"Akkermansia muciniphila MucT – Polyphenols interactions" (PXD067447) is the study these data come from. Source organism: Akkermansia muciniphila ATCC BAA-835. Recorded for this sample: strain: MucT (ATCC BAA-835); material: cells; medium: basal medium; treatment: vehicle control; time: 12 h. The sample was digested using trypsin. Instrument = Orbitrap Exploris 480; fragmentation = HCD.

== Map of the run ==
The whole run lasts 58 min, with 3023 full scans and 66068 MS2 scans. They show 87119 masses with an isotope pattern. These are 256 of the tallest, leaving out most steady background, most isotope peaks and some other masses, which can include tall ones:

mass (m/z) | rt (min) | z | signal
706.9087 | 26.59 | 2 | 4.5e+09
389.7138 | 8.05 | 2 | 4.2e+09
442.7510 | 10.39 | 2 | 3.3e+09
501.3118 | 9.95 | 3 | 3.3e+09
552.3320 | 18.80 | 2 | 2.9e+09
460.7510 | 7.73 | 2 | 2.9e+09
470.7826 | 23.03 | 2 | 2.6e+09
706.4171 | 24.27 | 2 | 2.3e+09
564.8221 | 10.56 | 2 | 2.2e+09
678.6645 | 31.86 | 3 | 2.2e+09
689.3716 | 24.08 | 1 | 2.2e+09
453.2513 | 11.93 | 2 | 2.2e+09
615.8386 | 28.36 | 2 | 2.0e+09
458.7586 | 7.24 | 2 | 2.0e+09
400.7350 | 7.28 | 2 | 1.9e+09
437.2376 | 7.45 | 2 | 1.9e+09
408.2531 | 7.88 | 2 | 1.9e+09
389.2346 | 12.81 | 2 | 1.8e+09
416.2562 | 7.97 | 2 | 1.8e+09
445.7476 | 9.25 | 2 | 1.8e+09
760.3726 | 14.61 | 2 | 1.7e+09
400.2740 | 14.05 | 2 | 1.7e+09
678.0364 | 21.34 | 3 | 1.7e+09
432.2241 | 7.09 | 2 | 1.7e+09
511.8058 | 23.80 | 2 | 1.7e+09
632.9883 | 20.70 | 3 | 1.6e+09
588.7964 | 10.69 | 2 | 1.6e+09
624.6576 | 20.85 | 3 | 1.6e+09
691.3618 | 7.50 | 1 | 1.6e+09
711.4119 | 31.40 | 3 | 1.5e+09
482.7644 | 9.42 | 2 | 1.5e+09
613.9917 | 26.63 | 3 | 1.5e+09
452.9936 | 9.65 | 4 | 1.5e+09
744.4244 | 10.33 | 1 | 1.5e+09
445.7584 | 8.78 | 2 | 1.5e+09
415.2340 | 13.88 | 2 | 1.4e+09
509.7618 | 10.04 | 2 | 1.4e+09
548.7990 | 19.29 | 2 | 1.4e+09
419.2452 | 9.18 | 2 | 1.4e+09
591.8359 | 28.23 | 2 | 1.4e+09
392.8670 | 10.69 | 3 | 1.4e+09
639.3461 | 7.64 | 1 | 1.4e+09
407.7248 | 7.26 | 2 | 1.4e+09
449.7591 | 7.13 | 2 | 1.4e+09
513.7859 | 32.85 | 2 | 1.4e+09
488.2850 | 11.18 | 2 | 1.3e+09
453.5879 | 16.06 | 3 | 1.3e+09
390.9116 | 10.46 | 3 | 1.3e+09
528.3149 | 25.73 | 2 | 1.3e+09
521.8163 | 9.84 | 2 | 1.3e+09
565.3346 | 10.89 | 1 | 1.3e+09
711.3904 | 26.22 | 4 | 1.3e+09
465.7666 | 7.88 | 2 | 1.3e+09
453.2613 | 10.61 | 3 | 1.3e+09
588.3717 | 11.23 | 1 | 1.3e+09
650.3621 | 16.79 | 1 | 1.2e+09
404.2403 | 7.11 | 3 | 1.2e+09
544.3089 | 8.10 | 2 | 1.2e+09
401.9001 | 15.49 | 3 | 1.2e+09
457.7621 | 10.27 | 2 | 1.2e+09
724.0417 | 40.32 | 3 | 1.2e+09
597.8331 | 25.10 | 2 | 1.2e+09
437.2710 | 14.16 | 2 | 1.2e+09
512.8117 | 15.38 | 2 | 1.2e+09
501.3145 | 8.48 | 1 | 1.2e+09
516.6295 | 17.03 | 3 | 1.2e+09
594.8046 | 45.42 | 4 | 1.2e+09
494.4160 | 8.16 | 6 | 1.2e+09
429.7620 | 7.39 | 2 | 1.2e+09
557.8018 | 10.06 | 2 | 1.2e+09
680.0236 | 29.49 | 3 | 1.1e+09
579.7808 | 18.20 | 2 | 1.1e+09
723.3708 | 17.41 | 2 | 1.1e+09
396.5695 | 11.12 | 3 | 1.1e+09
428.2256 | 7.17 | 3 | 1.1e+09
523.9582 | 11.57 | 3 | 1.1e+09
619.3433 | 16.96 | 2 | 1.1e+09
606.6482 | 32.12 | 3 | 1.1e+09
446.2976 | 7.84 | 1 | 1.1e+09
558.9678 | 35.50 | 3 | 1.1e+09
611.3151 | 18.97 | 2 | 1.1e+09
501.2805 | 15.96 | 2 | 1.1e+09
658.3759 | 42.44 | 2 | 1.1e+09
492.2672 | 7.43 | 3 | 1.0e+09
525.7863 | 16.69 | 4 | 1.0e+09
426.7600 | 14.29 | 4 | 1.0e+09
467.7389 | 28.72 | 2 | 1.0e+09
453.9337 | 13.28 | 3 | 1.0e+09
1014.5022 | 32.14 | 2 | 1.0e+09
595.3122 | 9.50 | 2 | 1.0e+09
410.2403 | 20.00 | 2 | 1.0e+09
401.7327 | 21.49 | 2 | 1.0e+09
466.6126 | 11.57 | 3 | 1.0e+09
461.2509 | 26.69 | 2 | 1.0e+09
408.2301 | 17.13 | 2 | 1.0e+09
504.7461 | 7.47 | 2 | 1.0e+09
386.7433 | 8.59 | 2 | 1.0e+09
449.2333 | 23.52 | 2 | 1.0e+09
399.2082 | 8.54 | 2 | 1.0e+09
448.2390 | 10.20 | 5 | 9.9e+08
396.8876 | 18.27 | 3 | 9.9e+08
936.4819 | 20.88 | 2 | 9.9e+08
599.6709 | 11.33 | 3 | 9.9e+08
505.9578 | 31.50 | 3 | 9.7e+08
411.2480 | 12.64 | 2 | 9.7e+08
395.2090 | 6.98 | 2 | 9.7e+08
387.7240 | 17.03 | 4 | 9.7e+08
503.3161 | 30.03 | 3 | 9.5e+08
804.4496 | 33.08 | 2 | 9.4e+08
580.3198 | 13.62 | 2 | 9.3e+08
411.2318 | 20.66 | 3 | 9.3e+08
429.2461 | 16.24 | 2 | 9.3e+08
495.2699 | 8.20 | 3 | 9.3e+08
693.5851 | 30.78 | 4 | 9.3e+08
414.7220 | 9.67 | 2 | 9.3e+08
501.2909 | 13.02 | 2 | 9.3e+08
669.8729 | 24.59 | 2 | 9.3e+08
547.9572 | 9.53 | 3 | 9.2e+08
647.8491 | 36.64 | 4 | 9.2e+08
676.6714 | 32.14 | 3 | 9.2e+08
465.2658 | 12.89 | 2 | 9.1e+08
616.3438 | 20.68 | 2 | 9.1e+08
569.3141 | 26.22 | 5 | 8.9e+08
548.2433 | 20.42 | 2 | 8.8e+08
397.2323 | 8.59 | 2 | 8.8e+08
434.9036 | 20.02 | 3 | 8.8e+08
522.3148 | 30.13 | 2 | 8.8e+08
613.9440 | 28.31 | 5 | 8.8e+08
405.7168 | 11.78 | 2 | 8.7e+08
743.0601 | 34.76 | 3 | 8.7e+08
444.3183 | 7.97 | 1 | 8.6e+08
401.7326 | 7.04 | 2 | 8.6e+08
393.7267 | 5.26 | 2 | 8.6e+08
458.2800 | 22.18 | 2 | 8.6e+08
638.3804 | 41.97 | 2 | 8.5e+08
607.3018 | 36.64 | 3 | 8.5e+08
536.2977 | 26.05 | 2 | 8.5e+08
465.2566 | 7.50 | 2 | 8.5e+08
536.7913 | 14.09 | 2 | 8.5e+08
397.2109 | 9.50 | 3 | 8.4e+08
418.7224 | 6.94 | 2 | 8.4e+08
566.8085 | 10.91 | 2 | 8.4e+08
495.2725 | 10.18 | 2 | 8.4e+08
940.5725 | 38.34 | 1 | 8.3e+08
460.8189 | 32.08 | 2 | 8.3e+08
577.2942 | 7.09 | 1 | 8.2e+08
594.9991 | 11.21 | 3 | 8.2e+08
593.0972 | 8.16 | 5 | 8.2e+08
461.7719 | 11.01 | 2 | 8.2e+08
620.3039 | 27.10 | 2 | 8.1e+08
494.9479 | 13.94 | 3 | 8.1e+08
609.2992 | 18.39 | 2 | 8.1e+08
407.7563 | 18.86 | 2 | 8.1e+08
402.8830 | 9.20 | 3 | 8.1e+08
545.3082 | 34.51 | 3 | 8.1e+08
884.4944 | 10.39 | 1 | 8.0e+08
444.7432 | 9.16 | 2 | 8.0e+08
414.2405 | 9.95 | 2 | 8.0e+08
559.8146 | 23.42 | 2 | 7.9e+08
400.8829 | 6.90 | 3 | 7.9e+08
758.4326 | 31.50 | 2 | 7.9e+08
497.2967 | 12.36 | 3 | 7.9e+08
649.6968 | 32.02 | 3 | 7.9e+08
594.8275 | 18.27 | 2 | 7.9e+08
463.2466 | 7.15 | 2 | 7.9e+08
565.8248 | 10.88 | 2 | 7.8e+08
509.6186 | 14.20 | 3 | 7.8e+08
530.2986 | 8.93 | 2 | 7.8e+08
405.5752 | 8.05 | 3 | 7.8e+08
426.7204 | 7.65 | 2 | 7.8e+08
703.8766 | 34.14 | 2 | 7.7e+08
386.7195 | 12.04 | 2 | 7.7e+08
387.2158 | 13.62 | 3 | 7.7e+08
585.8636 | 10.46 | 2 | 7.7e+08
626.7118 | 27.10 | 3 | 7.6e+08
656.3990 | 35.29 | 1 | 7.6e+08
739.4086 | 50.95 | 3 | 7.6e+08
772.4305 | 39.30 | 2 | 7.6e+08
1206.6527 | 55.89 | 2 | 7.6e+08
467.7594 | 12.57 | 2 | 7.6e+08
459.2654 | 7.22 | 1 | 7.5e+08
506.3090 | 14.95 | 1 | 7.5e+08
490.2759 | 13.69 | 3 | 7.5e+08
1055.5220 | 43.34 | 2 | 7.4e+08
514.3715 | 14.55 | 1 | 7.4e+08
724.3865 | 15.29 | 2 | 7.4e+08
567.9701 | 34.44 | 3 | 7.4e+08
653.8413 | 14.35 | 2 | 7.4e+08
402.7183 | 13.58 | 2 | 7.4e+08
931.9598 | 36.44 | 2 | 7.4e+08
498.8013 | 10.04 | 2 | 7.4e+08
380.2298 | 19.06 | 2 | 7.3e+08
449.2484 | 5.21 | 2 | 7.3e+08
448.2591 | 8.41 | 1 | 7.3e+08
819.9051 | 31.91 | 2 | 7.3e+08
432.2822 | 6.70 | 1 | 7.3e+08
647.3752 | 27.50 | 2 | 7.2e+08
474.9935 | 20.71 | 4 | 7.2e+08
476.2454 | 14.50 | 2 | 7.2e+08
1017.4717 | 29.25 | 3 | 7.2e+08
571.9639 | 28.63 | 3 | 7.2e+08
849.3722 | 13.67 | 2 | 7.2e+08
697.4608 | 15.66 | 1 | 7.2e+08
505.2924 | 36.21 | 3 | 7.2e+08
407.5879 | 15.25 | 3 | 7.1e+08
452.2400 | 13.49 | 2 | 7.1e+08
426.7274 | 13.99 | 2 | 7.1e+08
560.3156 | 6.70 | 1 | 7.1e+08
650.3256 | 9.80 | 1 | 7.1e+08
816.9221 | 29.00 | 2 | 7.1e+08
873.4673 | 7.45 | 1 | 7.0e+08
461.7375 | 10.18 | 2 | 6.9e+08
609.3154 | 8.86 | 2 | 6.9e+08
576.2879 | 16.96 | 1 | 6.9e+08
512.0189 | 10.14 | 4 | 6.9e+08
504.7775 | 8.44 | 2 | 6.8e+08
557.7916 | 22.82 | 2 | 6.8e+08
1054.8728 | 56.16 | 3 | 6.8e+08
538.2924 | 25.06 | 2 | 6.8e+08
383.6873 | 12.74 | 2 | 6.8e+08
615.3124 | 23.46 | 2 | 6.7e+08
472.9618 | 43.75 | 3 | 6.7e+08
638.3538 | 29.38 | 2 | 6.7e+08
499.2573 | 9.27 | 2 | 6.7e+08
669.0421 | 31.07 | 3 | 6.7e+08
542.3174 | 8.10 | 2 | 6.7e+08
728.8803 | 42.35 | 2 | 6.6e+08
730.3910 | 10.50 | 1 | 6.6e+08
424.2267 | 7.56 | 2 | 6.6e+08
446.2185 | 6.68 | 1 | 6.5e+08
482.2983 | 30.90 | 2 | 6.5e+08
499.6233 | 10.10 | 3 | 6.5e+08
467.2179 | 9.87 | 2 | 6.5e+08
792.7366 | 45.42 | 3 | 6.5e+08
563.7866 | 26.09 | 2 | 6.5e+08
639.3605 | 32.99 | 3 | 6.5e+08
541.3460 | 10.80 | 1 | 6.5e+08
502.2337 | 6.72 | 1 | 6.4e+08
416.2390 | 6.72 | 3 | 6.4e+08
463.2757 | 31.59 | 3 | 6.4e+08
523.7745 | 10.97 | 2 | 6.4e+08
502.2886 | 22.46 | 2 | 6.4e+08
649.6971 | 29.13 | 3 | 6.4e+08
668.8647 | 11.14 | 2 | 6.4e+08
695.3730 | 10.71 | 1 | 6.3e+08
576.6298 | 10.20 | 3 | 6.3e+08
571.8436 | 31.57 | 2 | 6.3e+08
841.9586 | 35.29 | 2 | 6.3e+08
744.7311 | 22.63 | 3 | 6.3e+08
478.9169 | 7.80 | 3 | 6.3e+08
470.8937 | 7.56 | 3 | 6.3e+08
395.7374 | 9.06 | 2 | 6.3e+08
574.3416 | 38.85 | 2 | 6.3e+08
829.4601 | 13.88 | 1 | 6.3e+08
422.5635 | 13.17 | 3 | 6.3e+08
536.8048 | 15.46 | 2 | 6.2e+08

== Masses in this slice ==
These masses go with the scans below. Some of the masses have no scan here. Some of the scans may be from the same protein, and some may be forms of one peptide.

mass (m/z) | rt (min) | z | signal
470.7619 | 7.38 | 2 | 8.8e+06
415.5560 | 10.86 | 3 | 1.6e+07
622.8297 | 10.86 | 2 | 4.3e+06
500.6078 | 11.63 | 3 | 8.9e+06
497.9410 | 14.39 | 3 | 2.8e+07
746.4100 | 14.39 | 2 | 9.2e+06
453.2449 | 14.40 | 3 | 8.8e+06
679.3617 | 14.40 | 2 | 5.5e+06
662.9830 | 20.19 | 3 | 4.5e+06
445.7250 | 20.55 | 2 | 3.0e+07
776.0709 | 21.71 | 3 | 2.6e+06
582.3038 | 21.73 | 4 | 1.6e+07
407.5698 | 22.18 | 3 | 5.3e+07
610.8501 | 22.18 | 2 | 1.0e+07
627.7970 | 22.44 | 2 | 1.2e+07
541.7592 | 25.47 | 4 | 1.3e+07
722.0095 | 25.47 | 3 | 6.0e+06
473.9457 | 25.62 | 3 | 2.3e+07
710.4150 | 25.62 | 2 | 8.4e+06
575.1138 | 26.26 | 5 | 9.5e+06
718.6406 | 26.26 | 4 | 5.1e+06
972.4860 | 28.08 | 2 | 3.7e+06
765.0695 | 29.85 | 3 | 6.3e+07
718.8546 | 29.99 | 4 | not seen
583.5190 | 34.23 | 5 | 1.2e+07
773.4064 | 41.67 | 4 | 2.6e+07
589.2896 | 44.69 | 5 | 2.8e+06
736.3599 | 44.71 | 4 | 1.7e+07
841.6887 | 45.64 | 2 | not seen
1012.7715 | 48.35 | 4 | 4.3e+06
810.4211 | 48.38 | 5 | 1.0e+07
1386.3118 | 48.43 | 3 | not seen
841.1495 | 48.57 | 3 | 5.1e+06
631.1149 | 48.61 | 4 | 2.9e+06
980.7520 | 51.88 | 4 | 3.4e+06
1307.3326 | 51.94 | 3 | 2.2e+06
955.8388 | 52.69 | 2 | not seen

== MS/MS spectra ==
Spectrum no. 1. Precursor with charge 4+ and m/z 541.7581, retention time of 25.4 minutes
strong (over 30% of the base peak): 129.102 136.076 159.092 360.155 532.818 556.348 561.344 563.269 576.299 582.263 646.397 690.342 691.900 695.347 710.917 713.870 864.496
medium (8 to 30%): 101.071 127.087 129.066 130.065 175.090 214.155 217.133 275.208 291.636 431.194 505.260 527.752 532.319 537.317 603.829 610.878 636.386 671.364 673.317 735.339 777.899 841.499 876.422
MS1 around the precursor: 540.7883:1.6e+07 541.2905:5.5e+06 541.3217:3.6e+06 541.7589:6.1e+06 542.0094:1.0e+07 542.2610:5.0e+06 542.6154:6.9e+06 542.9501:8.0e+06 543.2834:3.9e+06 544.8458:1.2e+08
Candidate sequences:
#1 NKDSHIPFDAYWNADDKK (very high, 99%)
Source protein: DUF3313 domain-containing protein (Amuc_2147, B2UPS7)
Peaks accounted for: {"275.208": "y2", "505.260": "y4", "576.299": "y5", "690.342": "y6", "876.422": "y7", "735.339": "y12^2", "582.263": "b5", "291.636": "b5^2", "695.347": "b6", "527.752": "b9^2", "563.269": "b10^2", "129.102": "y1-H2O", "360.155": "internal PFD", "431.194": "internal PFDA", "136.076": "Y immonium", "159.092": "W immonium"}

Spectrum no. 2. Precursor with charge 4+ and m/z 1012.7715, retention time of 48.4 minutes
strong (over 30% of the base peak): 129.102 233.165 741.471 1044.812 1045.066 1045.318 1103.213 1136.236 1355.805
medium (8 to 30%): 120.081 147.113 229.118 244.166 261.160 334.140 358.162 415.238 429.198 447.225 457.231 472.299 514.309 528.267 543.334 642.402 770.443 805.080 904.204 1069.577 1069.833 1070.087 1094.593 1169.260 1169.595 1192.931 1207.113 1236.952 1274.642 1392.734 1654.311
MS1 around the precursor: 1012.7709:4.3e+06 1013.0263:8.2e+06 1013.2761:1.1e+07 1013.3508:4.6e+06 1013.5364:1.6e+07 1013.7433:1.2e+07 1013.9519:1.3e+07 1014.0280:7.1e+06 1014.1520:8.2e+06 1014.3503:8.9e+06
Candidate sequences:
#1 KVLMAVVPVDTVHMDVRPDTAEGFDALRSLAEYFQK (low, 60%)
Source protein: DUF3313 domain-containing protein (Amuc_2147, B2UPS7), if the peptide is right
Peaks accounted for: {"147.113": "y1", "1207.113": "y21^2", "805.080": "y21^3", "1654.311": "y29^2", "1103.213": "y29^3", "1136.236": "y30^3", "1169.260": "y31^3", "1192.931": "y32^3", "472.299": "b4", "543.334": "b5", "642.402": "b6", "741.471": "b7", "129.102": "y1-H2O", "334.140": "internal EGF", "415.238": "internal VLMA", "447.225": "internal FDAL", "120.081": "F immonium", "1169.595": "y31^3 M+1"}

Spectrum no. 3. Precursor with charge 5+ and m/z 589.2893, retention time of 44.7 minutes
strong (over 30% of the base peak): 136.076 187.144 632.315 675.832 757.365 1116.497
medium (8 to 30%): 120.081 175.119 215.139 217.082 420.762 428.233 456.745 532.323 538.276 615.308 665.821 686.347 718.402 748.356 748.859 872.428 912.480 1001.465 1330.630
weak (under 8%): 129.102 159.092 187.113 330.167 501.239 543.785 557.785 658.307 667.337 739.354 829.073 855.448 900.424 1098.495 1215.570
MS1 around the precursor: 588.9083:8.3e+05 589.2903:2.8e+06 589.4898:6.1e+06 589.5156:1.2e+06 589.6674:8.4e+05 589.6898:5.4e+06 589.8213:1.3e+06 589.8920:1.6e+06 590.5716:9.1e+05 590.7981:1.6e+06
Candidate sequences:
#1 TIDEWAREITDVYSSTYGHWTQKR (very high, 99%)
Source protein: DUF3313 domain-containing protein (Amuc_2147, B2UPS7)
Peaks accounted for: {"175.119": "y1", "532.323": "y4", "718.402": "y5", "428.233": "y6^2", "912.480": "y7", "456.745": "y7^2", "538.276": "y8^2", "632.315": "y10^2", "675.832": "y11^2", "757.365": "y12^2", "215.139": "b2", "330.167": "b3", "872.428": "b7", "1001.465": "b8", "501.239": "b8^2", "557.785": "b9^2", "1330.630": "b11", "665.821": "b11^2", "748.356": "y12-H2O^2", "187.144": "a2", "217.082": "internal TD", "136.076": "Y immonium", "159.092": "W immonium", "748.859": "y12-H2O^2 M+1"}

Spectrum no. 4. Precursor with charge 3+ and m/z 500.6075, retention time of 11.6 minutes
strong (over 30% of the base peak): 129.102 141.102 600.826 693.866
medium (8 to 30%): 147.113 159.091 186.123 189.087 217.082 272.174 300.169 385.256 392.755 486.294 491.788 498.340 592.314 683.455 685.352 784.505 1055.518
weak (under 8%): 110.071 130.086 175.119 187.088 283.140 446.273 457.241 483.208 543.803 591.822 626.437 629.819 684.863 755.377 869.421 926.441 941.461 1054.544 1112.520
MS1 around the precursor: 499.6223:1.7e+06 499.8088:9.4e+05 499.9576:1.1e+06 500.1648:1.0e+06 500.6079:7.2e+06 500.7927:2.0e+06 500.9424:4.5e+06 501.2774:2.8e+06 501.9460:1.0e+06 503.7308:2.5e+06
Candidate sequences:
#1 IWNDRVNGVNGKK (very high, 99%)
Source protein: DUF3313 domain-containing protein (Amuc_2147, B2UPS7)
Peaks accounted for: {"147.113": "y1", "446.273": "y4", "486.294": "y9^2", "543.803": "y10^2", "600.826": "y11^2", "693.866": "y12^2", "300.169": "b2", "1054.544": "b9", "129.102": "y1-H2O", "130.086": "y1-NH3", "591.822": "y11-H2O^2", "592.314": "y11-NH3^2", "684.863": "y12-H2O^2", "272.174": "a2", "186.123": "internal GK", "159.091": "W immonium"}

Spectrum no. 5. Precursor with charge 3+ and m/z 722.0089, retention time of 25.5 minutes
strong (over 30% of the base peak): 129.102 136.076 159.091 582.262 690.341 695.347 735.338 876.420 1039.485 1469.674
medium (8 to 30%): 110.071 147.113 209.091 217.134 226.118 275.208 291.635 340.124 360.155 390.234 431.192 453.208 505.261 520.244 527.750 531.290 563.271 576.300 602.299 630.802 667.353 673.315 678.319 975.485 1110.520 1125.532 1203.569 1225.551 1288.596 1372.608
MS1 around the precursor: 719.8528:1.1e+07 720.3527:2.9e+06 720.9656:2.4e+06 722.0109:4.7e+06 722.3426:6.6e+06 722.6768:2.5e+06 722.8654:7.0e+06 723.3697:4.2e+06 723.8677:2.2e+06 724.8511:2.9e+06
Same neutral mass as scan 1, at another charge and at about the same time. Recurring here: that scan's b9^2, b10^2, y2, y4, y5, y6, y7 and y12^2.
Candidate sequences:
#1 NKDSHIPFDAYWNADDKK (very high, 99%)
Source protein: DUF3313 domain-containing protein (Amuc_2147, B2UPS7)
Peaks accounted for: {"147.113": "y1", "275.208": "y2", "390.234": "y3", "505.261": "y4", "576.300": "y5", "690.341": "y6", "876.420": "y7", "1039.485": "y8", "520.244": "y8^2", "1110.520": "y9", "1225.551": "y10", "1372.608": "y11", "1469.674": "y12", "735.338": "y12^2", "582.262": "b5", "291.635": "b5^2", "695.347": "b6", "527.750": "b9^2", "1125.532": "b10", "563.271": "b10^2", "1288.596": "b11", "129.102": "y1-H2O", "673.315": "y6-NH3", "226.118": "b2-NH3", "678.319": "b6-NH3", "667.353": "a6", "340.124": "internal DSH", "360.155": "internal PFD", "431.192": "internal PFDA", "453.208": "internal DSHI", "110.071": "H immonium", "136.076": "Y immonium", "159.091": "W immonium"}

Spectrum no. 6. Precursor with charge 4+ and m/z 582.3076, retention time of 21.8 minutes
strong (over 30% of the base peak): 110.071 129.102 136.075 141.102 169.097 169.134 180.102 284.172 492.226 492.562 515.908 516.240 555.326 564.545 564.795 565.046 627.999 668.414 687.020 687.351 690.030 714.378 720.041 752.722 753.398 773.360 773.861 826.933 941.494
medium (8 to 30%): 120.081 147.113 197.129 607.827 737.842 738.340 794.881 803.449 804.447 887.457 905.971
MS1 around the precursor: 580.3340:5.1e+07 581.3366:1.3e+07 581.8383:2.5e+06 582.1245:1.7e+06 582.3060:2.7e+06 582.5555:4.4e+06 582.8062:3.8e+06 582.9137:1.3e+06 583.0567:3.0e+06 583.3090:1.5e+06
Candidate sequences:
#1 APVYDKDREGHYNLISALHK (high, 90%)
Source protein: Replication-associated recombination protein A (Amuc_1668, B2UM42)
Peaks accounted for: {"147.113": "y1", "284.172": "y2", "555.326": "y5", "668.414": "y6", "826.933": "y14^2", "687.020": "y17^3", "720.041": "y18^3", "564.545": "y19^4", "169.097": "b2", "773.360": "b13^2", "515.908": "b13^3", "129.102": "y1-H2O", "141.102": "a2", "110.071": "H immonium", "136.075": "Y immonium", "516.240": "b13^3 M+1", "564.795": "y19^4 M+1", "565.046": "y19^4 M+2", "687.351": "y17^3 M+1", "773.861": "b13^2 M+1"}

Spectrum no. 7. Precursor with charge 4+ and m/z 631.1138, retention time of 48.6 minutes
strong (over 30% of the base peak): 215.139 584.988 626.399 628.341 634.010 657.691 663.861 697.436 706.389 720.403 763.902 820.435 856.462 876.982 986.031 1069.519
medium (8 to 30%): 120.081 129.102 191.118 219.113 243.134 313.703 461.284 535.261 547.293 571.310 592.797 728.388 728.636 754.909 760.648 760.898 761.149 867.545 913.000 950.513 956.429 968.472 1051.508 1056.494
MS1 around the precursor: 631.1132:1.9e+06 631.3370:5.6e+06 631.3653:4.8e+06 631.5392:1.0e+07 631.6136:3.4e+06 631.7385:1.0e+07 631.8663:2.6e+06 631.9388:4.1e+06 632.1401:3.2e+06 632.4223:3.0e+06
Candidate sequences:
#1 RLPVFREELDAISQGLAPLLQR (high, 90%)
Source protein: Glycosyl transferase family 8 (Amuc_0939, B2UQN6)
Peaks accounted for: {"626.399": "y5", "313.703": "y5^2", "697.436": "y6", "867.545": "y8", "876.982": "y16^2", "628.341": "b10^2", "663.861": "b11^2", "720.403": "b12^2", "856.462": "b15^2", "571.310": "b15^3", "913.000": "b16^2", "754.909": "b13-H2O^2", "120.081": "F immonium"}
Apparently also in the isolation window: LEERPIDDTIAFLIDKVKSTYEDKASR [z=5] - b2 243.134, y4 461.284, b8 968.472, y9 1056.494, b9 1069.519

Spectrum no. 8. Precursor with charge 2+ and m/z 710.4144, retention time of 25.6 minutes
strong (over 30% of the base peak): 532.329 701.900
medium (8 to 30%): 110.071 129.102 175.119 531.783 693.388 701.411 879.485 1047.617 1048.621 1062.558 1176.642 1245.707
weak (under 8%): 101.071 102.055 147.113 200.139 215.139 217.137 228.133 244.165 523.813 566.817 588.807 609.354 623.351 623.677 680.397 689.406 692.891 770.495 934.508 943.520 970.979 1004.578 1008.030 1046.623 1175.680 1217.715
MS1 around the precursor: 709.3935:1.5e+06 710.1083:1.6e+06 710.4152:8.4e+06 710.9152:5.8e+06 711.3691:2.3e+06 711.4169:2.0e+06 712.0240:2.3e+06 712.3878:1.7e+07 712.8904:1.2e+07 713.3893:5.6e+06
Candidate sequences:
#1 NLEHRLLQQLR (very high, 99%)
Source protein: Glycosyl transferase family 8 (Amuc_0939, B2UQN6)
Peaks accounted for: {"175.119": "y1", "770.495": "y6", "532.329": "y8^2", "228.133": "b2", "1004.578": "b8", "566.817": "b9^2", "1245.707": "b10", "623.351": "b10^2", "1046.623": "y8-NH3", "523.813": "y8-NH3^2", "1175.680": "y9-NH3", "200.139": "a2", "1217.715": "a10", "701.411": "precursor-H2O^2", "701.900": "precursor-NH3^2", "101.071": "Q immonium", "102.055": "E immonium", "110.071": "H immonium"}

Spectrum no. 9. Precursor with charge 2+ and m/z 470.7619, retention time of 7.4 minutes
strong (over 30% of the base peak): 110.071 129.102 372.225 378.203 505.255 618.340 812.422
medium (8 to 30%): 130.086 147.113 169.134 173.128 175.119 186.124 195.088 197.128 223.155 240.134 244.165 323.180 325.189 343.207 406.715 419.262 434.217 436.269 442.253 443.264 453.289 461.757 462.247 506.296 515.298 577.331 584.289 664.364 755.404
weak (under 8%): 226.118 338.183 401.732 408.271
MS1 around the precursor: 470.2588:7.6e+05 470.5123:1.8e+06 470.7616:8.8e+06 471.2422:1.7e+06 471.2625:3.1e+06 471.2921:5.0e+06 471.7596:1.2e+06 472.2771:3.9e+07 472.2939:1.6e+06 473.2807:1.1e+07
Candidate sequences:
#1 KGHIAMAGR (very high, 99%)
Source protein: DUF3313 domain-containing protein (Amuc_2147, B2UPS7)
Peaks accounted for: {"175.119": "y1", "434.217": "y4", "505.255": "y5", "618.340": "y6", "755.404": "y7", "378.203": "y7^2", "812.422": "y8", "406.715": "y8^2", "186.124": "b2", "323.180": "b3", "436.269": "b4", "408.271": "a4", "461.757": "precursor-H2O^2", "462.247": "precursor-NH3^2", "195.088": "internal GH", "110.071": "H immonium"}
Apparently also in the isolation window: TVHKPAAPVAGANSASSGKK [z=4] - y1 147.113, b3 338.183, y4 419.262, y5 506.296, y6 577.331, y7 664.364

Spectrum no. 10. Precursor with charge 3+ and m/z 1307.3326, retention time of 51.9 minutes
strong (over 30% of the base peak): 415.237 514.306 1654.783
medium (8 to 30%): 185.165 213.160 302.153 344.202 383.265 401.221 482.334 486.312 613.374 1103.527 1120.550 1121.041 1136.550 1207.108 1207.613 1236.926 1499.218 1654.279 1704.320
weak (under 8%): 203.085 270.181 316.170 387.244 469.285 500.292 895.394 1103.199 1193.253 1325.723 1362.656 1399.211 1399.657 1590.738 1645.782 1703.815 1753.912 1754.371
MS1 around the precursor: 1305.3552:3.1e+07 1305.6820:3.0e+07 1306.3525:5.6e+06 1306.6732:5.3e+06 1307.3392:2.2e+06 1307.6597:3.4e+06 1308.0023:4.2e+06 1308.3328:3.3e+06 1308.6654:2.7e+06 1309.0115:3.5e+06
Candidate sequences:
#1 VLMAVVPVDTVHMDVRPDTAEGFDALRSLAEYFQK (low, 60%)
Source protein: DUF3313 domain-containing protein (Amuc_2147, B2UPS7), if the peptide is right
Peaks accounted for: {"1325.723": "y11", "1207.108": "y21^2", "213.160": "b2", "344.202": "b3", "415.237": "b4", "514.306": "b5", "613.374": "b6", "1645.782": "y29-NH3^2", "185.165": "a2", "387.244": "a4", "486.312": "a5", "270.181": "internal AVV", "302.153": "internal MAV", "316.170": "internal LMA", "401.221": "internal MAVV", "1207.613": "y21^2 M+1"}

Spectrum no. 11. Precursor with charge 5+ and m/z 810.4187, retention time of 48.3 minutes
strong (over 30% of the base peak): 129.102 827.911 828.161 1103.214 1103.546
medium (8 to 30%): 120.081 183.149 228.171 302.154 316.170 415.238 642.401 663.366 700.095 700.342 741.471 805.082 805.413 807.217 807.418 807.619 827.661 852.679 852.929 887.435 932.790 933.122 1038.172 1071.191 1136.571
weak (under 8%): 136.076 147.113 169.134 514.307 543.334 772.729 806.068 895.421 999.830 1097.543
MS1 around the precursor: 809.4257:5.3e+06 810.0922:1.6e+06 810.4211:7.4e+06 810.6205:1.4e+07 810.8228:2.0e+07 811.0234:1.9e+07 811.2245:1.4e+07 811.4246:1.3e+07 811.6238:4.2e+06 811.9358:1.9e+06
Candidate sequences:
#1 KVLMAVVPVDTVHMDVRPDTAEGFDALRSLAEYFQK (high, 90%)
Source protein: DUF3313 domain-containing protein (Amuc_2147, B2UPS7)
Peaks accounted for: {"147.113": "y1", "663.366": "y11^2", "887.435": "y15^2", "805.082": "y21^3", "932.790": "y24^3", "1103.214": "y29^3", "228.171": "b2", "543.334": "b5", "642.401": "b6", "741.471": "b7", "129.102": "y1-H2O", "302.154": "internal MAV", "316.170": "internal LMA", "415.238": "internal VLMA", "120.081": "F immonium", "136.076": "Y immonium", "805.413": "y21^3 M+1", "933.122": "y24^3 M+1", "1103.546": "y29^3 M+1"}

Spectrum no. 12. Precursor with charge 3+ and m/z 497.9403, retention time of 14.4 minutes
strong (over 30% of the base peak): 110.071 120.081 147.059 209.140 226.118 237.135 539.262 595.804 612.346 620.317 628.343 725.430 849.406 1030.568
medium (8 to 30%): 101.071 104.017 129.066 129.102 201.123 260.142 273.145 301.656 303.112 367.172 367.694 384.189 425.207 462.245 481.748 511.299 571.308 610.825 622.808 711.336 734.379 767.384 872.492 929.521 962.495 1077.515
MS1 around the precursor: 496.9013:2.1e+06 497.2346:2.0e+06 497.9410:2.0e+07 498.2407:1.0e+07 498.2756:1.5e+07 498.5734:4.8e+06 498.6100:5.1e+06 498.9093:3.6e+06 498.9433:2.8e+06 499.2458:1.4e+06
Candidate sequences:
#1 HVPQTGFITHQVK (very high, 99%)
Source protein: DUF3313 domain-containing protein (Amuc_2147, B2UPS7)
Peaks accounted for: {"511.299": "y4", "612.346": "y5", "725.430": "y6", "872.492": "y7", "929.521": "y8", "1030.568": "y9", "628.343": "y11^2", "237.135": "b2", "462.245": "b4", "620.317": "b6", "767.384": "b7", "129.102": "y1-H2O", "571.308": "y10-NH3^2", "273.145": "b5-H2O^2", "301.656": "b6-H2O^2", "209.140": "a2", "226.118": "internal PQ", "367.172": "internal THQ", "384.189": "internal PQTG", "101.071": "Q immonium", "110.071": "H immonium", "120.081": "F immonium"}

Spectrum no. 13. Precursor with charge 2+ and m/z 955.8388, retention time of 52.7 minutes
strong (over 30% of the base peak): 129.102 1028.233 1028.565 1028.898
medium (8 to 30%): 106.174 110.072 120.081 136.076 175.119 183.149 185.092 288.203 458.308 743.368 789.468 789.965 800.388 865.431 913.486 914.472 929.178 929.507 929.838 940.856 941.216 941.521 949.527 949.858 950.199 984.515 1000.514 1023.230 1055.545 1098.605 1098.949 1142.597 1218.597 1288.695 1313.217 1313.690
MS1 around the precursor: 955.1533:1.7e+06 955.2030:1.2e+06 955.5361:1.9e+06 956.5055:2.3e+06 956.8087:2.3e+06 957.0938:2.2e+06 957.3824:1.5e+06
Candidate sequences: no peptide assigned

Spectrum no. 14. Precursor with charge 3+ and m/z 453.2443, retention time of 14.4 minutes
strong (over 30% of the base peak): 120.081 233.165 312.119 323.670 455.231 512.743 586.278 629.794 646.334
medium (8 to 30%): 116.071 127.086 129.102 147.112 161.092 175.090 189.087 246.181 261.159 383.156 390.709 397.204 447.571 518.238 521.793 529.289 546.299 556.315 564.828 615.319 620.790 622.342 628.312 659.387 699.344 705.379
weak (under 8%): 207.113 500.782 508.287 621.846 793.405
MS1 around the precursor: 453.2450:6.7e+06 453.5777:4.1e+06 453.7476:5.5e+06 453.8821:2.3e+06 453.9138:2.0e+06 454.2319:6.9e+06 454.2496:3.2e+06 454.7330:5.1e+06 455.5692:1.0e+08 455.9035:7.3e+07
Candidate sequences:
#1 DNLREALNREK (very high, 99%)
Source protein: Transcriptional repressor NrdR (nrdR, B2UQD6)
Peaks accounted for: {"147.112": "y1", "546.299": "y4", "659.387": "y5", "508.287": "y8^2", "564.828": "y9^2", "621.846": "y10^2", "628.312": "b5", "699.344": "b6", "129.102": "y1-H2O", "556.315": "y9-NH3^2", "455.231": "b8-NH3^2", "447.571": "precursor-NH3^3", "622.342": "y10^2 M+1"}

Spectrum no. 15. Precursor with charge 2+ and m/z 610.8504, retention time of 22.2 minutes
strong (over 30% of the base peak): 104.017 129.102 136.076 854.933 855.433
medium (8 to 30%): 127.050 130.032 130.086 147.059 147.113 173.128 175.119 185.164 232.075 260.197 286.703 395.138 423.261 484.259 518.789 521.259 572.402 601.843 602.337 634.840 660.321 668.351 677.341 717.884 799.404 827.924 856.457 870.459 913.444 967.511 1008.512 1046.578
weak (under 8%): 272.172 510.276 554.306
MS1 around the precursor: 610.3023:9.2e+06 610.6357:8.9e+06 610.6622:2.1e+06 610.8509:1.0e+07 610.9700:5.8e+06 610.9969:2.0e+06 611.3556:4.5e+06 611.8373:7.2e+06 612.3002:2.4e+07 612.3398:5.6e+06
Candidate sequences:
#1 LAYWDKLRR (very high, 99%)
Source protein: Replication-associated recombination protein A (Amuc_1668, B2UM42)
Peaks accounted for: {"175.119": "y1", "572.402": "y4", "286.703": "y4^2", "518.789": "y7^2", "554.306": "y8^2", "1046.578": "b8", "510.276": "y7-NH3^2", "601.843": "precursor-H2O^2", "602.337": "precursor-NH3^2", "136.076": "Y immonium"}

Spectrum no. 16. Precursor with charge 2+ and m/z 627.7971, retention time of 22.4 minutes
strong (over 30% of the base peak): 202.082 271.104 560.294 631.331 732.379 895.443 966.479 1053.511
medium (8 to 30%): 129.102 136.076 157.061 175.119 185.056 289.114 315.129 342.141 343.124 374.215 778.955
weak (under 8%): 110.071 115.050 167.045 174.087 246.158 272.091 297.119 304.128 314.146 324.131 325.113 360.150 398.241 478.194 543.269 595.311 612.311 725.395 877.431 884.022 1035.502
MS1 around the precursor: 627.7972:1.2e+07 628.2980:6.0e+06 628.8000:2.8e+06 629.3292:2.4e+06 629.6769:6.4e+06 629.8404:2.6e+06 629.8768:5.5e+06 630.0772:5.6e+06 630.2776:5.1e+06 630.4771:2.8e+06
Candidate sequences:
#1 SNSAYTAWGAAR (very high, 99%)
Source protein: Replication-associated recombination protein A (Amuc_1668, B2UM42)
Peaks accounted for: {"175.119": "y1", "246.158": "y2", "374.215": "y4", "560.294": "y5", "631.331": "y6", "732.379": "y7", "895.443": "y8", "966.479": "y9", "1053.511": "y10", "202.082": "b2", "289.114": "b3", "360.150": "b4", "543.269": "y5-NH3", "877.431": "y8-H2O", "1035.502": "y10-H2O", "185.056": "b2-NH3", "271.104": "b3-H2O", "272.091": "b3-NH3", "342.141": "b4-H2O", "343.124": "b4-NH3", "174.087": "a2", "136.076": "Y immonium"}

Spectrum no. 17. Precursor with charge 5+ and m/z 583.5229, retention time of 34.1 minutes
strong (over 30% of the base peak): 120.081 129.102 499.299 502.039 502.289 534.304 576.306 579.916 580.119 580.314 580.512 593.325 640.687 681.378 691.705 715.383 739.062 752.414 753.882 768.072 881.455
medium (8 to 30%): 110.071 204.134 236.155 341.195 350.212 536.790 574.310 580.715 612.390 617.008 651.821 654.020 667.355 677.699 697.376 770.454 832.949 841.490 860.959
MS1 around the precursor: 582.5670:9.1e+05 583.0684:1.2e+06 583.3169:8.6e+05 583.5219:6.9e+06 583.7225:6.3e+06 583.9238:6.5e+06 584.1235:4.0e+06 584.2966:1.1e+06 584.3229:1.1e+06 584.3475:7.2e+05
Candidate sequences: no confident match

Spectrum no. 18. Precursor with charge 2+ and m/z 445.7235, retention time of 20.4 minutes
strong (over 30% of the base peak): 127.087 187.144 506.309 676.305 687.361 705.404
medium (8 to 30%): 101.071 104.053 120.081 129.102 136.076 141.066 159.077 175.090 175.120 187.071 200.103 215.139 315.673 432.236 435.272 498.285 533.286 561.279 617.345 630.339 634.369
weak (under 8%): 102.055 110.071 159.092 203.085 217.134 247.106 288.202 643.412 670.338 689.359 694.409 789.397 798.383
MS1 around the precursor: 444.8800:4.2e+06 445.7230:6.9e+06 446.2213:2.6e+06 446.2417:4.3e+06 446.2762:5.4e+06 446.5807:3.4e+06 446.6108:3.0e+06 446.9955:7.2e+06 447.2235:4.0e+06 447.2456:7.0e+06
Candidate sequences:
#1 TIDEWAR (very high, 99%)
Source protein: DUF3313 domain-containing protein (Amuc_2147, B2UPS7)
Peaks accounted for: {"175.120": "y1", "432.236": "y3", "561.279": "y4", "676.305": "y5", "789.397": "y6", "215.139": "b2", "187.144": "a2", "102.055": "E immonium", "159.092": "W immonium"}
Apparently also in the isolation window: GEAQAFLR [z=2] - b2 187.071, y2 288.202, y3 435.272, y4 506.309, y5 634.369, y6 705.404

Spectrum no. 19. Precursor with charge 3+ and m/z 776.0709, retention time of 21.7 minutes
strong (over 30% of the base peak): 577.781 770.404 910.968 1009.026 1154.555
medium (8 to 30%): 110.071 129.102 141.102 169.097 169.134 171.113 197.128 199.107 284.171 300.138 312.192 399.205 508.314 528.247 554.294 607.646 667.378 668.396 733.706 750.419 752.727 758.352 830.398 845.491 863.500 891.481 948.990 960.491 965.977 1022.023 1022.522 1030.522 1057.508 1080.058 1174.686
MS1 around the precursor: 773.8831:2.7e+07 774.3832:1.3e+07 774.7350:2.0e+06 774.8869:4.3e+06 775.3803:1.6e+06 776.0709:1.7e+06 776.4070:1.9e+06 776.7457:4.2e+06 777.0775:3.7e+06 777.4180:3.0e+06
Candidate sequences:
#1 APVYDKDREGHYNLISALHK (low, 60%)
Source protein: Replication-associated recombination protein A (Amuc_1668, B2UM42), if the peptide is right
Peaks accounted for: {"284.171": "y2", "668.396": "y6", "169.097": "b2", "1022.023": "b18^2", "129.102": "y1-H2O", "528.247": "b5-H2O", "1057.508": "b9-NH3", "141.102": "a2", "770.404": "precursor-NH3^3", "110.071": "H immonium", "1022.522": "b18^2 M+1"}
Apparently also in the isolation window: TPLPVPEAQKIPPAQQQESGGR [z=3] - b2 199.107, b3 312.192, b5 508.314, y11 1154.555, b11 1174.686

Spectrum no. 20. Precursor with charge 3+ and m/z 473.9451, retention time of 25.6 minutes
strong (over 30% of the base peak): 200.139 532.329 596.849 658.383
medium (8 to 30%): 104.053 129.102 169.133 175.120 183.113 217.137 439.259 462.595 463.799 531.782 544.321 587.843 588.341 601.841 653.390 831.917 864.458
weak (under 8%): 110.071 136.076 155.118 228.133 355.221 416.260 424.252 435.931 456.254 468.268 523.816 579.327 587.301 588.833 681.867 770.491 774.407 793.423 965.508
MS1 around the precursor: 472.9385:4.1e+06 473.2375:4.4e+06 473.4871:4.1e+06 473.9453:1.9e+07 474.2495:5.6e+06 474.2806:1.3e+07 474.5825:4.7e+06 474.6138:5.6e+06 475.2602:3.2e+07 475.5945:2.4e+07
Same neutral mass as scan 8, in a different charge state and at about the same time. Recurring here: that scan's b2, y1, y6 and y8^2.
Candidate sequences:
#1 NLEHRLLQQLR (very high, 99%)
Source protein: Glycosyl transferase family 8 (Amuc_0939, B2UQN6)
Peaks accounted for: {"175.120": "y1", "416.260": "y3", "544.321": "y4", "770.491": "y6", "463.799": "y7^2", "532.329": "y8^2", "355.221": "y8^3", "596.849": "y9^2", "653.390": "y10^2", "435.931": "y10^3", "228.133": "b2", "523.816": "y8-NH3^2", "587.843": "y9-H2O^2", "588.341": "y9-NH3^2", "200.139": "a2", "468.268": "precursor-NH3^3", "110.071": "H immonium"}
Apparently also in the isolation window: LMNPTADVFEKR [z=3] - y4 579.327, y6 793.423, y7 864.458, y8 965.508

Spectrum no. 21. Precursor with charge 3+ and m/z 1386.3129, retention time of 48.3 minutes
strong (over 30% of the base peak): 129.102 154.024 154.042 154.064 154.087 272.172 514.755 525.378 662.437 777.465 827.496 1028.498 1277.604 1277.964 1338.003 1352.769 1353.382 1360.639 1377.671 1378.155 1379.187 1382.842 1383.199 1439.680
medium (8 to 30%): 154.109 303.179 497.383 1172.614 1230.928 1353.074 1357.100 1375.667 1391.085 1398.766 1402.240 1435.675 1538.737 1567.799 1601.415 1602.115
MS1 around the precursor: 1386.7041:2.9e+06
Candidate sequences: unidentified

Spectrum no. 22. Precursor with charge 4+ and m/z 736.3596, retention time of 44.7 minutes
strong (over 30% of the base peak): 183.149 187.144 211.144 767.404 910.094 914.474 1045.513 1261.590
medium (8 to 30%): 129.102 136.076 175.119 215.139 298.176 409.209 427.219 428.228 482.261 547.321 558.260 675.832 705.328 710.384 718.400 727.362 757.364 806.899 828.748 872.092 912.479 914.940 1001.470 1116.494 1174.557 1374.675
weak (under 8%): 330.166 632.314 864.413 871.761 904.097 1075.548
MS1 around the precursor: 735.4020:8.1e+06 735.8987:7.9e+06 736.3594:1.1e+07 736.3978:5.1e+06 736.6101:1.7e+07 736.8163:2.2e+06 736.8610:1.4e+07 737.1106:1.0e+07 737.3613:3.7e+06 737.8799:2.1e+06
Same neutral mass as scan 3, at another charge and at about the same time. The peaks in common include scan 3's b8, y1, y5, y6^2, y7, y10^2, y11^2 and y12^2.
Candidate sequences:
#1 TIDEWAREITDVYSSTYGHWTQKR (very high, 99%)
Source protein: DUF3313 domain-containing protein (Amuc_2147, B2UPS7)
Peaks accounted for: {"175.119": "y1", "718.400": "y5", "428.228": "y6^2", "912.479": "y7", "1075.548": "y8", "632.314": "y10^2", "675.832": "y11^2", "757.364": "y12^2", "806.899": "y13^2", "864.413": "y14^2", "914.940": "y15^2", "828.748": "y20^3", "871.761": "y21^3", "910.094": "y22^3", "215.139": "b2", "330.166": "b3", "1001.470": "b8", "187.144": "a2", "136.076": "Y immonium", "872.092": "y21^3 M+1"}

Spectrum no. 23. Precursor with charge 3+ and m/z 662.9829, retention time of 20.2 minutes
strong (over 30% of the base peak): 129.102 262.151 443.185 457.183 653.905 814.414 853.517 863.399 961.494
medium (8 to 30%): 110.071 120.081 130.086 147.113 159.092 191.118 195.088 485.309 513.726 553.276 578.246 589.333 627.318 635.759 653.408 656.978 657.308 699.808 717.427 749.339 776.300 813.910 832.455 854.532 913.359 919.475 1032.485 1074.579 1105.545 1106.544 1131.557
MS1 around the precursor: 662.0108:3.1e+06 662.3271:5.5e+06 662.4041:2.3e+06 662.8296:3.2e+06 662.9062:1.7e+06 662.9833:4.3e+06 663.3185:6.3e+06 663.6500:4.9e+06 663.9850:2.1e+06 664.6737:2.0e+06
Candidate sequences: no reliable match

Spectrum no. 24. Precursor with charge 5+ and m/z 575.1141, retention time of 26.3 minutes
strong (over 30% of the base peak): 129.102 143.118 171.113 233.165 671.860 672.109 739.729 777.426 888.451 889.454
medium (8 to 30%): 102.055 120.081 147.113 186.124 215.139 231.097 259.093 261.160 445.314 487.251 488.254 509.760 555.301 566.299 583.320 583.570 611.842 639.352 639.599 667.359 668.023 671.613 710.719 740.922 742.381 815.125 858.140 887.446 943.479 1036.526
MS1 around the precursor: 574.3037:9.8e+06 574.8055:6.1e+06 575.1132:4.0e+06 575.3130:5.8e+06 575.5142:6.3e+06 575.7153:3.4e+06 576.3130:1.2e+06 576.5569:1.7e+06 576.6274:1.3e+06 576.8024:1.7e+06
Candidate sequences:
#1 AVEEIISELHRDHLREVPSSEIGKK (high, 90%)
Source protein: Transcriptional repressor NrdR (nrdR, B2UQD6)
Peaks accounted for: {"147.113": "y1", "445.314": "y4", "710.719": "y18^3", "739.729": "y19^3", "777.426": "y20^3", "815.125": "y21^3", "858.140": "y22^3", "171.113": "b2", "639.352": "b11^2", "129.102": "y1-H2O", "143.118": "a2", "102.055": "E immonium"}

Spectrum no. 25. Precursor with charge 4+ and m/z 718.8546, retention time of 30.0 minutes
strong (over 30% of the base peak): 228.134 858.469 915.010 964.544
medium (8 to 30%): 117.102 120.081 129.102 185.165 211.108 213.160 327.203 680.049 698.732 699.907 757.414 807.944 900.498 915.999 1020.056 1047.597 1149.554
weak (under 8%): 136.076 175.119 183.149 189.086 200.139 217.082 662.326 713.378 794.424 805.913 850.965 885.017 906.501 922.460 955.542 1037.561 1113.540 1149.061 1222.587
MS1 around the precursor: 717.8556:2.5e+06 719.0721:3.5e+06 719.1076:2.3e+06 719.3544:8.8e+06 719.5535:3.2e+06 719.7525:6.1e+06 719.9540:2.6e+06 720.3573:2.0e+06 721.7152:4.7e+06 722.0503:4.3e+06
Candidate sequences:
#1 IVSEFADYEEDHSSLLGVDTKDFKK (low, 60%)
Source protein: DUF3313 domain-containing protein (Amuc_2147, B2UPS7), if the peptide is right
Peaks accounted for: {"1037.561": "y9", "1113.540": "y19^2", "1149.061": "y20^2", "1222.587": "y21^2", "213.160": "b2", "129.102": "y1-H2O", "185.165": "a2", "120.081": "F immonium", "136.076": "Y immonium", "1149.554": "y20^2 M+1"}

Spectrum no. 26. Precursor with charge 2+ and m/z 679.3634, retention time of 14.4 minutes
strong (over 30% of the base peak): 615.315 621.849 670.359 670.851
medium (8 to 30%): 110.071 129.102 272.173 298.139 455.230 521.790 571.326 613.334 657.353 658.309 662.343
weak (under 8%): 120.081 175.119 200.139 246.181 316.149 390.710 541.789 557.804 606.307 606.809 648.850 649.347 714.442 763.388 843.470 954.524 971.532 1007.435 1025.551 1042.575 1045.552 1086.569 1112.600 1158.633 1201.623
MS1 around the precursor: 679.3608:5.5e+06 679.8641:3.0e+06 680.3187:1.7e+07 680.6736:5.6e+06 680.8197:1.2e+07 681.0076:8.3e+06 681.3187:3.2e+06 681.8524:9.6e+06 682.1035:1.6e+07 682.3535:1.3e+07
Candidate sequences:
#1 DNLREALNREK (high, 90%)
Source protein: Transcriptional repressor NrdR (nrdR, B2UQD6)
Peaks accounted for: {"621.849": "y10^2", "541.789": "b9^2", "606.307": "b10^2", "129.102": "y1-H2O", "613.334": "y10-NH3^2", "455.230": "b8-NH3^2", "670.359": "precursor-H2O^2", "670.851": "precursor-NH3^2", "606.809": "b10^2 M+1"}

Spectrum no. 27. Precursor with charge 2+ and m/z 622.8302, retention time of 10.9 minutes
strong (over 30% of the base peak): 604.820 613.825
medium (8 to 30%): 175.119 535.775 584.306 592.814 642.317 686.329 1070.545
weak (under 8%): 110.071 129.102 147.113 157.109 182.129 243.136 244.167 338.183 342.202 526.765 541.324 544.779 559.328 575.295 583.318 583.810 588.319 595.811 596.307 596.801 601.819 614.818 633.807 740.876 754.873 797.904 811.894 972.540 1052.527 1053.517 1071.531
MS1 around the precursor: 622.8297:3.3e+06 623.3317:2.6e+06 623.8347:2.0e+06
Candidate sequences:
#1 RPVSMDRLDR (high, 90%)
Source protein: Transcriptional repressor NrdR (nrdR, B2UQD6)
Peaks accounted for: {"175.119": "y1", "559.328": "y4", "544.779": "y9^2", "686.329": "b6", "1070.545": "b9", "535.775": "b9^2", "157.109": "y1-H2O", "541.324": "y4-H2O", "1071.531": "y9-NH3", "1052.527": "b9-H2O", "1053.517": "b9-NH3", "526.765": "b9-H2O^2", "613.825": "precursor-H2O^2"}

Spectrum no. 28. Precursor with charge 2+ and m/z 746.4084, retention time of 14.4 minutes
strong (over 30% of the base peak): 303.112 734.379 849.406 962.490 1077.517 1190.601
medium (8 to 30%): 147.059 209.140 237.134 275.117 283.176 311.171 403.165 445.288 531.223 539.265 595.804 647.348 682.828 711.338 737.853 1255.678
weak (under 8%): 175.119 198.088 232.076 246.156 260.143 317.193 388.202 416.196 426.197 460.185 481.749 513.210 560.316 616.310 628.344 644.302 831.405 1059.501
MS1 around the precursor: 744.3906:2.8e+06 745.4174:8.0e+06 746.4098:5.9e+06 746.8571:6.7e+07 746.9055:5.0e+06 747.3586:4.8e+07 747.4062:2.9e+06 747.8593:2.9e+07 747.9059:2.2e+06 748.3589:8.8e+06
Candidate sequences:
#1 HVPQTGFITHQVK (low, 60%)
Source protein: DUF3313 domain-containing protein (Amuc_2147, B2UPS7), if the peptide is right
Peaks accounted for: {"1255.678": "y11", "628.344": "y11^2", "237.134": "b2", "209.140": "a2"}

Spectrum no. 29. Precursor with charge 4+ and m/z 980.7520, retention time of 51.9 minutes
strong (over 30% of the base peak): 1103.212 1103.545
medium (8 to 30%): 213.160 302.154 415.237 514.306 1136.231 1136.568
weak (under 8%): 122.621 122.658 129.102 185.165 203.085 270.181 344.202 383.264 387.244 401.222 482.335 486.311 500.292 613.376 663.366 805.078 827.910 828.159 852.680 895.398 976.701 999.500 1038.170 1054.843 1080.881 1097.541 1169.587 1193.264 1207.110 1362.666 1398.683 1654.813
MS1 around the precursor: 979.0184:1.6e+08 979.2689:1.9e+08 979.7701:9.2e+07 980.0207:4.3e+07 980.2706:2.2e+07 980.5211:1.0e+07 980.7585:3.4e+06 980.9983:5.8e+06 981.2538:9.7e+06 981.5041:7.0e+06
Relative to scan 11, the neutral mass is about 128.08 Da lighter. The peaks in common include scan 11's y11^2, y21^3 and y29^3.
Candidate sequences:
#1 VLMAVVPVDTVHMDVRPDTAEGFDALRSLAEYFQK (high, 90%)
Source protein: DUF3313 domain-containing protein (Amuc_2147, B2UPS7)
Peaks accounted for: {"663.366": "y11^2", "1207.110": "y21^2", "805.078": "y21^3", "1398.683": "y24^2", "999.500": "y26^3", "1103.212": "y29^3", "1136.231": "y30^3", "213.160": "b2", "344.202": "b3", "415.237": "b4", "514.306": "b5", "613.376": "b6", "129.102": "y1-H2O", "185.165": "a2", "387.244": "a4", "486.311": "a5", "270.181": "internal AVV", "302.154": "internal MAV", "401.222": "internal MAVV", "1103.545": "y29^3 M+1", "1136.568": "y30^3 M+1"}

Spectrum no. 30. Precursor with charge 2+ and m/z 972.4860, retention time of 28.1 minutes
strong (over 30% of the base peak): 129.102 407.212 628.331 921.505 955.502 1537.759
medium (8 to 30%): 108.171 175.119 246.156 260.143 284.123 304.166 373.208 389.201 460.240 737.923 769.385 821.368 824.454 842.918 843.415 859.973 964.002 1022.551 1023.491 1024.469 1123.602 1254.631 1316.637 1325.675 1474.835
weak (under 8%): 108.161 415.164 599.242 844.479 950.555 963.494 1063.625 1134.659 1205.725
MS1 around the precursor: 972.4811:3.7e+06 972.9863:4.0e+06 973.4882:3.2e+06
Candidate sequences:
#1 MKFPDAMTTPPVPASPEK (very high, 99%)
Source protein: Glycosyl transferase family 8 (Amuc_0939, B2UQN6)
Peaks accounted for: {"373.208": "y3", "460.240": "y4", "628.331": "y6", "824.454": "y8", "921.505": "y9", "1022.551": "y10", "1123.602": "y11", "1254.631": "y12", "1325.675": "y13", "1537.759": "y15", "769.385": "y15^2", "842.918": "y16^2", "260.143": "b2", "407.212": "b3", "821.368": "b7", "1316.637": "b12", "129.102": "y1-H2O", "389.201": "b3-H2O", "284.123": "internal PDA", "415.164": "internal PDAM", "843.415": "y16^2 M+1"}

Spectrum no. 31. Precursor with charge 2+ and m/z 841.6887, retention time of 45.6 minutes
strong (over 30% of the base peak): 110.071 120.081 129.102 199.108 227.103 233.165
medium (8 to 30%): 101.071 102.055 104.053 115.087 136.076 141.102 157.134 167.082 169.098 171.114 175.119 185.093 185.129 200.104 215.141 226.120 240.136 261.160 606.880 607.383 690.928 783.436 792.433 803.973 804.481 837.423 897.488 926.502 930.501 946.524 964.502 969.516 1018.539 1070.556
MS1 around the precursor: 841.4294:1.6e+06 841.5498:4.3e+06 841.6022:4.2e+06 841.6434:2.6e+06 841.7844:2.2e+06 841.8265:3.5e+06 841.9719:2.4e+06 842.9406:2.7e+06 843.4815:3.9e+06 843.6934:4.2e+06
Candidate sequences: unknown

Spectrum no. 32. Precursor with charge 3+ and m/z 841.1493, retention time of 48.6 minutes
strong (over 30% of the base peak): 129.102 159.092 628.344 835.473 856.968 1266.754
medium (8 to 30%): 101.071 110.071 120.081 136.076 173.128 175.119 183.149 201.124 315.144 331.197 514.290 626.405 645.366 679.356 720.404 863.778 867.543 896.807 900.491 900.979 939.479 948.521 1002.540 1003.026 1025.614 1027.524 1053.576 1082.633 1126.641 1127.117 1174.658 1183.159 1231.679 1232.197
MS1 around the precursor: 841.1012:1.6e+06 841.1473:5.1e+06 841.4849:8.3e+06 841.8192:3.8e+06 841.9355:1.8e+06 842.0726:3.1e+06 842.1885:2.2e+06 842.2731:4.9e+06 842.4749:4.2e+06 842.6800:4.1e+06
The same neutral mass as scan 7, in a different charge state and at about the same time. Recurring here: scan 7's b10^2, b12^2, y5 and y8.
Candidate sequences:
#1 RLPVFREELDAISQGLAPLLQR (high, 90%)
Source protein: Glycosyl transferase family 8 (Amuc_0939, B2UQN6)
Peaks accounted for: {"175.119": "y1", "626.405": "y5", "867.543": "y8", "1082.633": "y10", "1266.754": "y12", "1183.159": "y21^2", "514.290": "b8^2", "628.344": "b10^2", "720.404": "b12^2", "948.521": "b17^2", "1174.658": "y21-NH3^2", "835.473": "precursor-NH3^3", "173.128": "internal IS-CO", "201.124": "internal IS", "101.071": "Q immonium", "120.081": "F immonium"}

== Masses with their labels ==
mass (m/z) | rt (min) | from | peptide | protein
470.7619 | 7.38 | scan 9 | KGHIAMAGR | DUF3313 domain-containing protein (B2UPS7)
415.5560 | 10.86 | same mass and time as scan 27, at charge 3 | RPVSMDRLDR | nrdR
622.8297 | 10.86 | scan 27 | RPVSMDRLDR | nrdR
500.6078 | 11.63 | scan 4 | IWNDRVNGVNGKK | DUF3313 domain-containing protein (B2UPS7)
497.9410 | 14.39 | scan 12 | HVPQTGFITHQVK | DUF3313 domain-containing protein (B2UPS7)
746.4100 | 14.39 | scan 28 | HVPQTGFITHQVK (uncertain) | DUF3313 domain-containing protein (B2UPS7), if the peptide is right
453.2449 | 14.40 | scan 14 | DNLREALNREK | nrdR
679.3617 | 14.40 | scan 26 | DNLREALNREK | nrdR
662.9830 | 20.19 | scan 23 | unlabelled | -
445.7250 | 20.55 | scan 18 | TIDEWAR | DUF3313 domain-containing protein (B2UPS7)
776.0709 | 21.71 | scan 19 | APVYDKDREGHYNLISALHK (uncertain) | Replication-associated recombination protein A (B2UM42), if the peptide is right
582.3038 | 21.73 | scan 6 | APVYDKDREGHYNLISALHK | Replication-associated recombination protein A (B2UM42)
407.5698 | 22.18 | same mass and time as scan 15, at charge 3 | LAYWDKLRR | Replication-associated recombination protein A (B2UM42)
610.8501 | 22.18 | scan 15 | LAYWDKLRR | Replication-associated recombination protein A (B2UM42)
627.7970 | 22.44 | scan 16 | SNSAYTAWGAAR | Replication-associated recombination protein A (B2UM42)
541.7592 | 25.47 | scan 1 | NKDSHIPFDAYWNADDKK | DUF3313 domain-containing protein (B2UPS7)
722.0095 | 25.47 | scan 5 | NKDSHIPFDAYWNADDKK | DUF3313 domain-containing protein (B2UPS7)
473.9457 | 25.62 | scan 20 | NLEHRLLQQLR | Glycosyl transferase family 8 (B2UQN6)
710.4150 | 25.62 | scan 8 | NLEHRLLQQLR | Glycosyl transferase family 8 (B2UQN6)
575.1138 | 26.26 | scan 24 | AVEEIISELHRDHLREVPSSEIGKK | nrdR
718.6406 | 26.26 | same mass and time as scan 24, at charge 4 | AVEEIISELHRDHLREVPSSEIGKK | nrdR
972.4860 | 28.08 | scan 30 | MKFPDAMTTPPVPASPEK | Glycosyl transferase family 8 (B2UQN6)
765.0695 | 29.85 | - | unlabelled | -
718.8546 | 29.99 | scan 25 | IVSEFADYEEDHSSLLGVDTKDFKK (uncertain) | DUF3313 domain-containing protein (B2UPS7), if the peptide is right
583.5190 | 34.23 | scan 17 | unlabelled | -
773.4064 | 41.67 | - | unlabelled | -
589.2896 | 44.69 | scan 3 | TIDEWAREITDVYSSTYGHWTQKR | DUF3313 domain-containing protein (B2UPS7)
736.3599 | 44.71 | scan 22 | TIDEWAREITDVYSSTYGHWTQKR | DUF3313 domain-containing protein (B2UPS7)
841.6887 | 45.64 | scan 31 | unlabelled | -
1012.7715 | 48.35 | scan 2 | KVLMAVVPVDTVHMDVRPDTAEGFDALRSLAEYFQK (uncertain) | DUF3313 domain-containing protein (B2UPS7), if the peptide is right
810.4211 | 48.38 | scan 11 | KVLMAVVPVDTVHMDVRPDTAEGFDALRSLAEYFQK | DUF3313 domain-containing protein (B2UPS7)
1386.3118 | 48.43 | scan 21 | unlabelled | -
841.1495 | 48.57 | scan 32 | RLPVFREELDAISQGLAPLLQR | Glycosyl transferase family 8 (B2UQN6)
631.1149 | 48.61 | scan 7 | RLPVFREELDAISQGLAPLLQR | Glycosyl transferase family 8 (B2UQN6)
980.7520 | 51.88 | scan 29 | VLMAVVPVDTVHMDVRPDTAEGFDALRSLAEYFQK | DUF3313 domain-containing protein (B2UPS7)
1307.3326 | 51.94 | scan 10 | VLMAVVPVDTVHMDVRPDTAEGFDALRSLAEYFQK (uncertain) | DUF3313 domain-containing protein (B2UPS7), if the peptide is right
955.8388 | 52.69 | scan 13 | unlabelled | -

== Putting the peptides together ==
- Scans 1, 3, 4, 5, 9, 11, 12, 18, 22 and 29: 8 peptides of DUF3313 domain-containing protein (Amuc_2147, B2UPS7). These scans cover residues 32-110, 175-183 and 222-245 of its 252 residues. Scans 2, 10, 25 and 28 may belong here too.
- Scans 6, 15 and 16: 3 peptides of Replication-associated recombination protein A (Amuc_1668, B2UM42). These scans cover residues 242-261, 343-354 and 427-435 of its 463 residues. Scan 19 may belong here too.
- Scans 7, 8, 20, 30 and 32: 3 peptides of Glycosyl transferase family 8 (Amuc_0939, B2UQN6). These scans cover residues 1-18, 199-209 and 311-332 of its 371 residues.
- Scans 14, 24, 26 and 27: 3 peptides of Transcriptional repressor NrdR (nrdR, B2UQD6). These scans cover residues 55-65 and 77-111 of its 163 residues.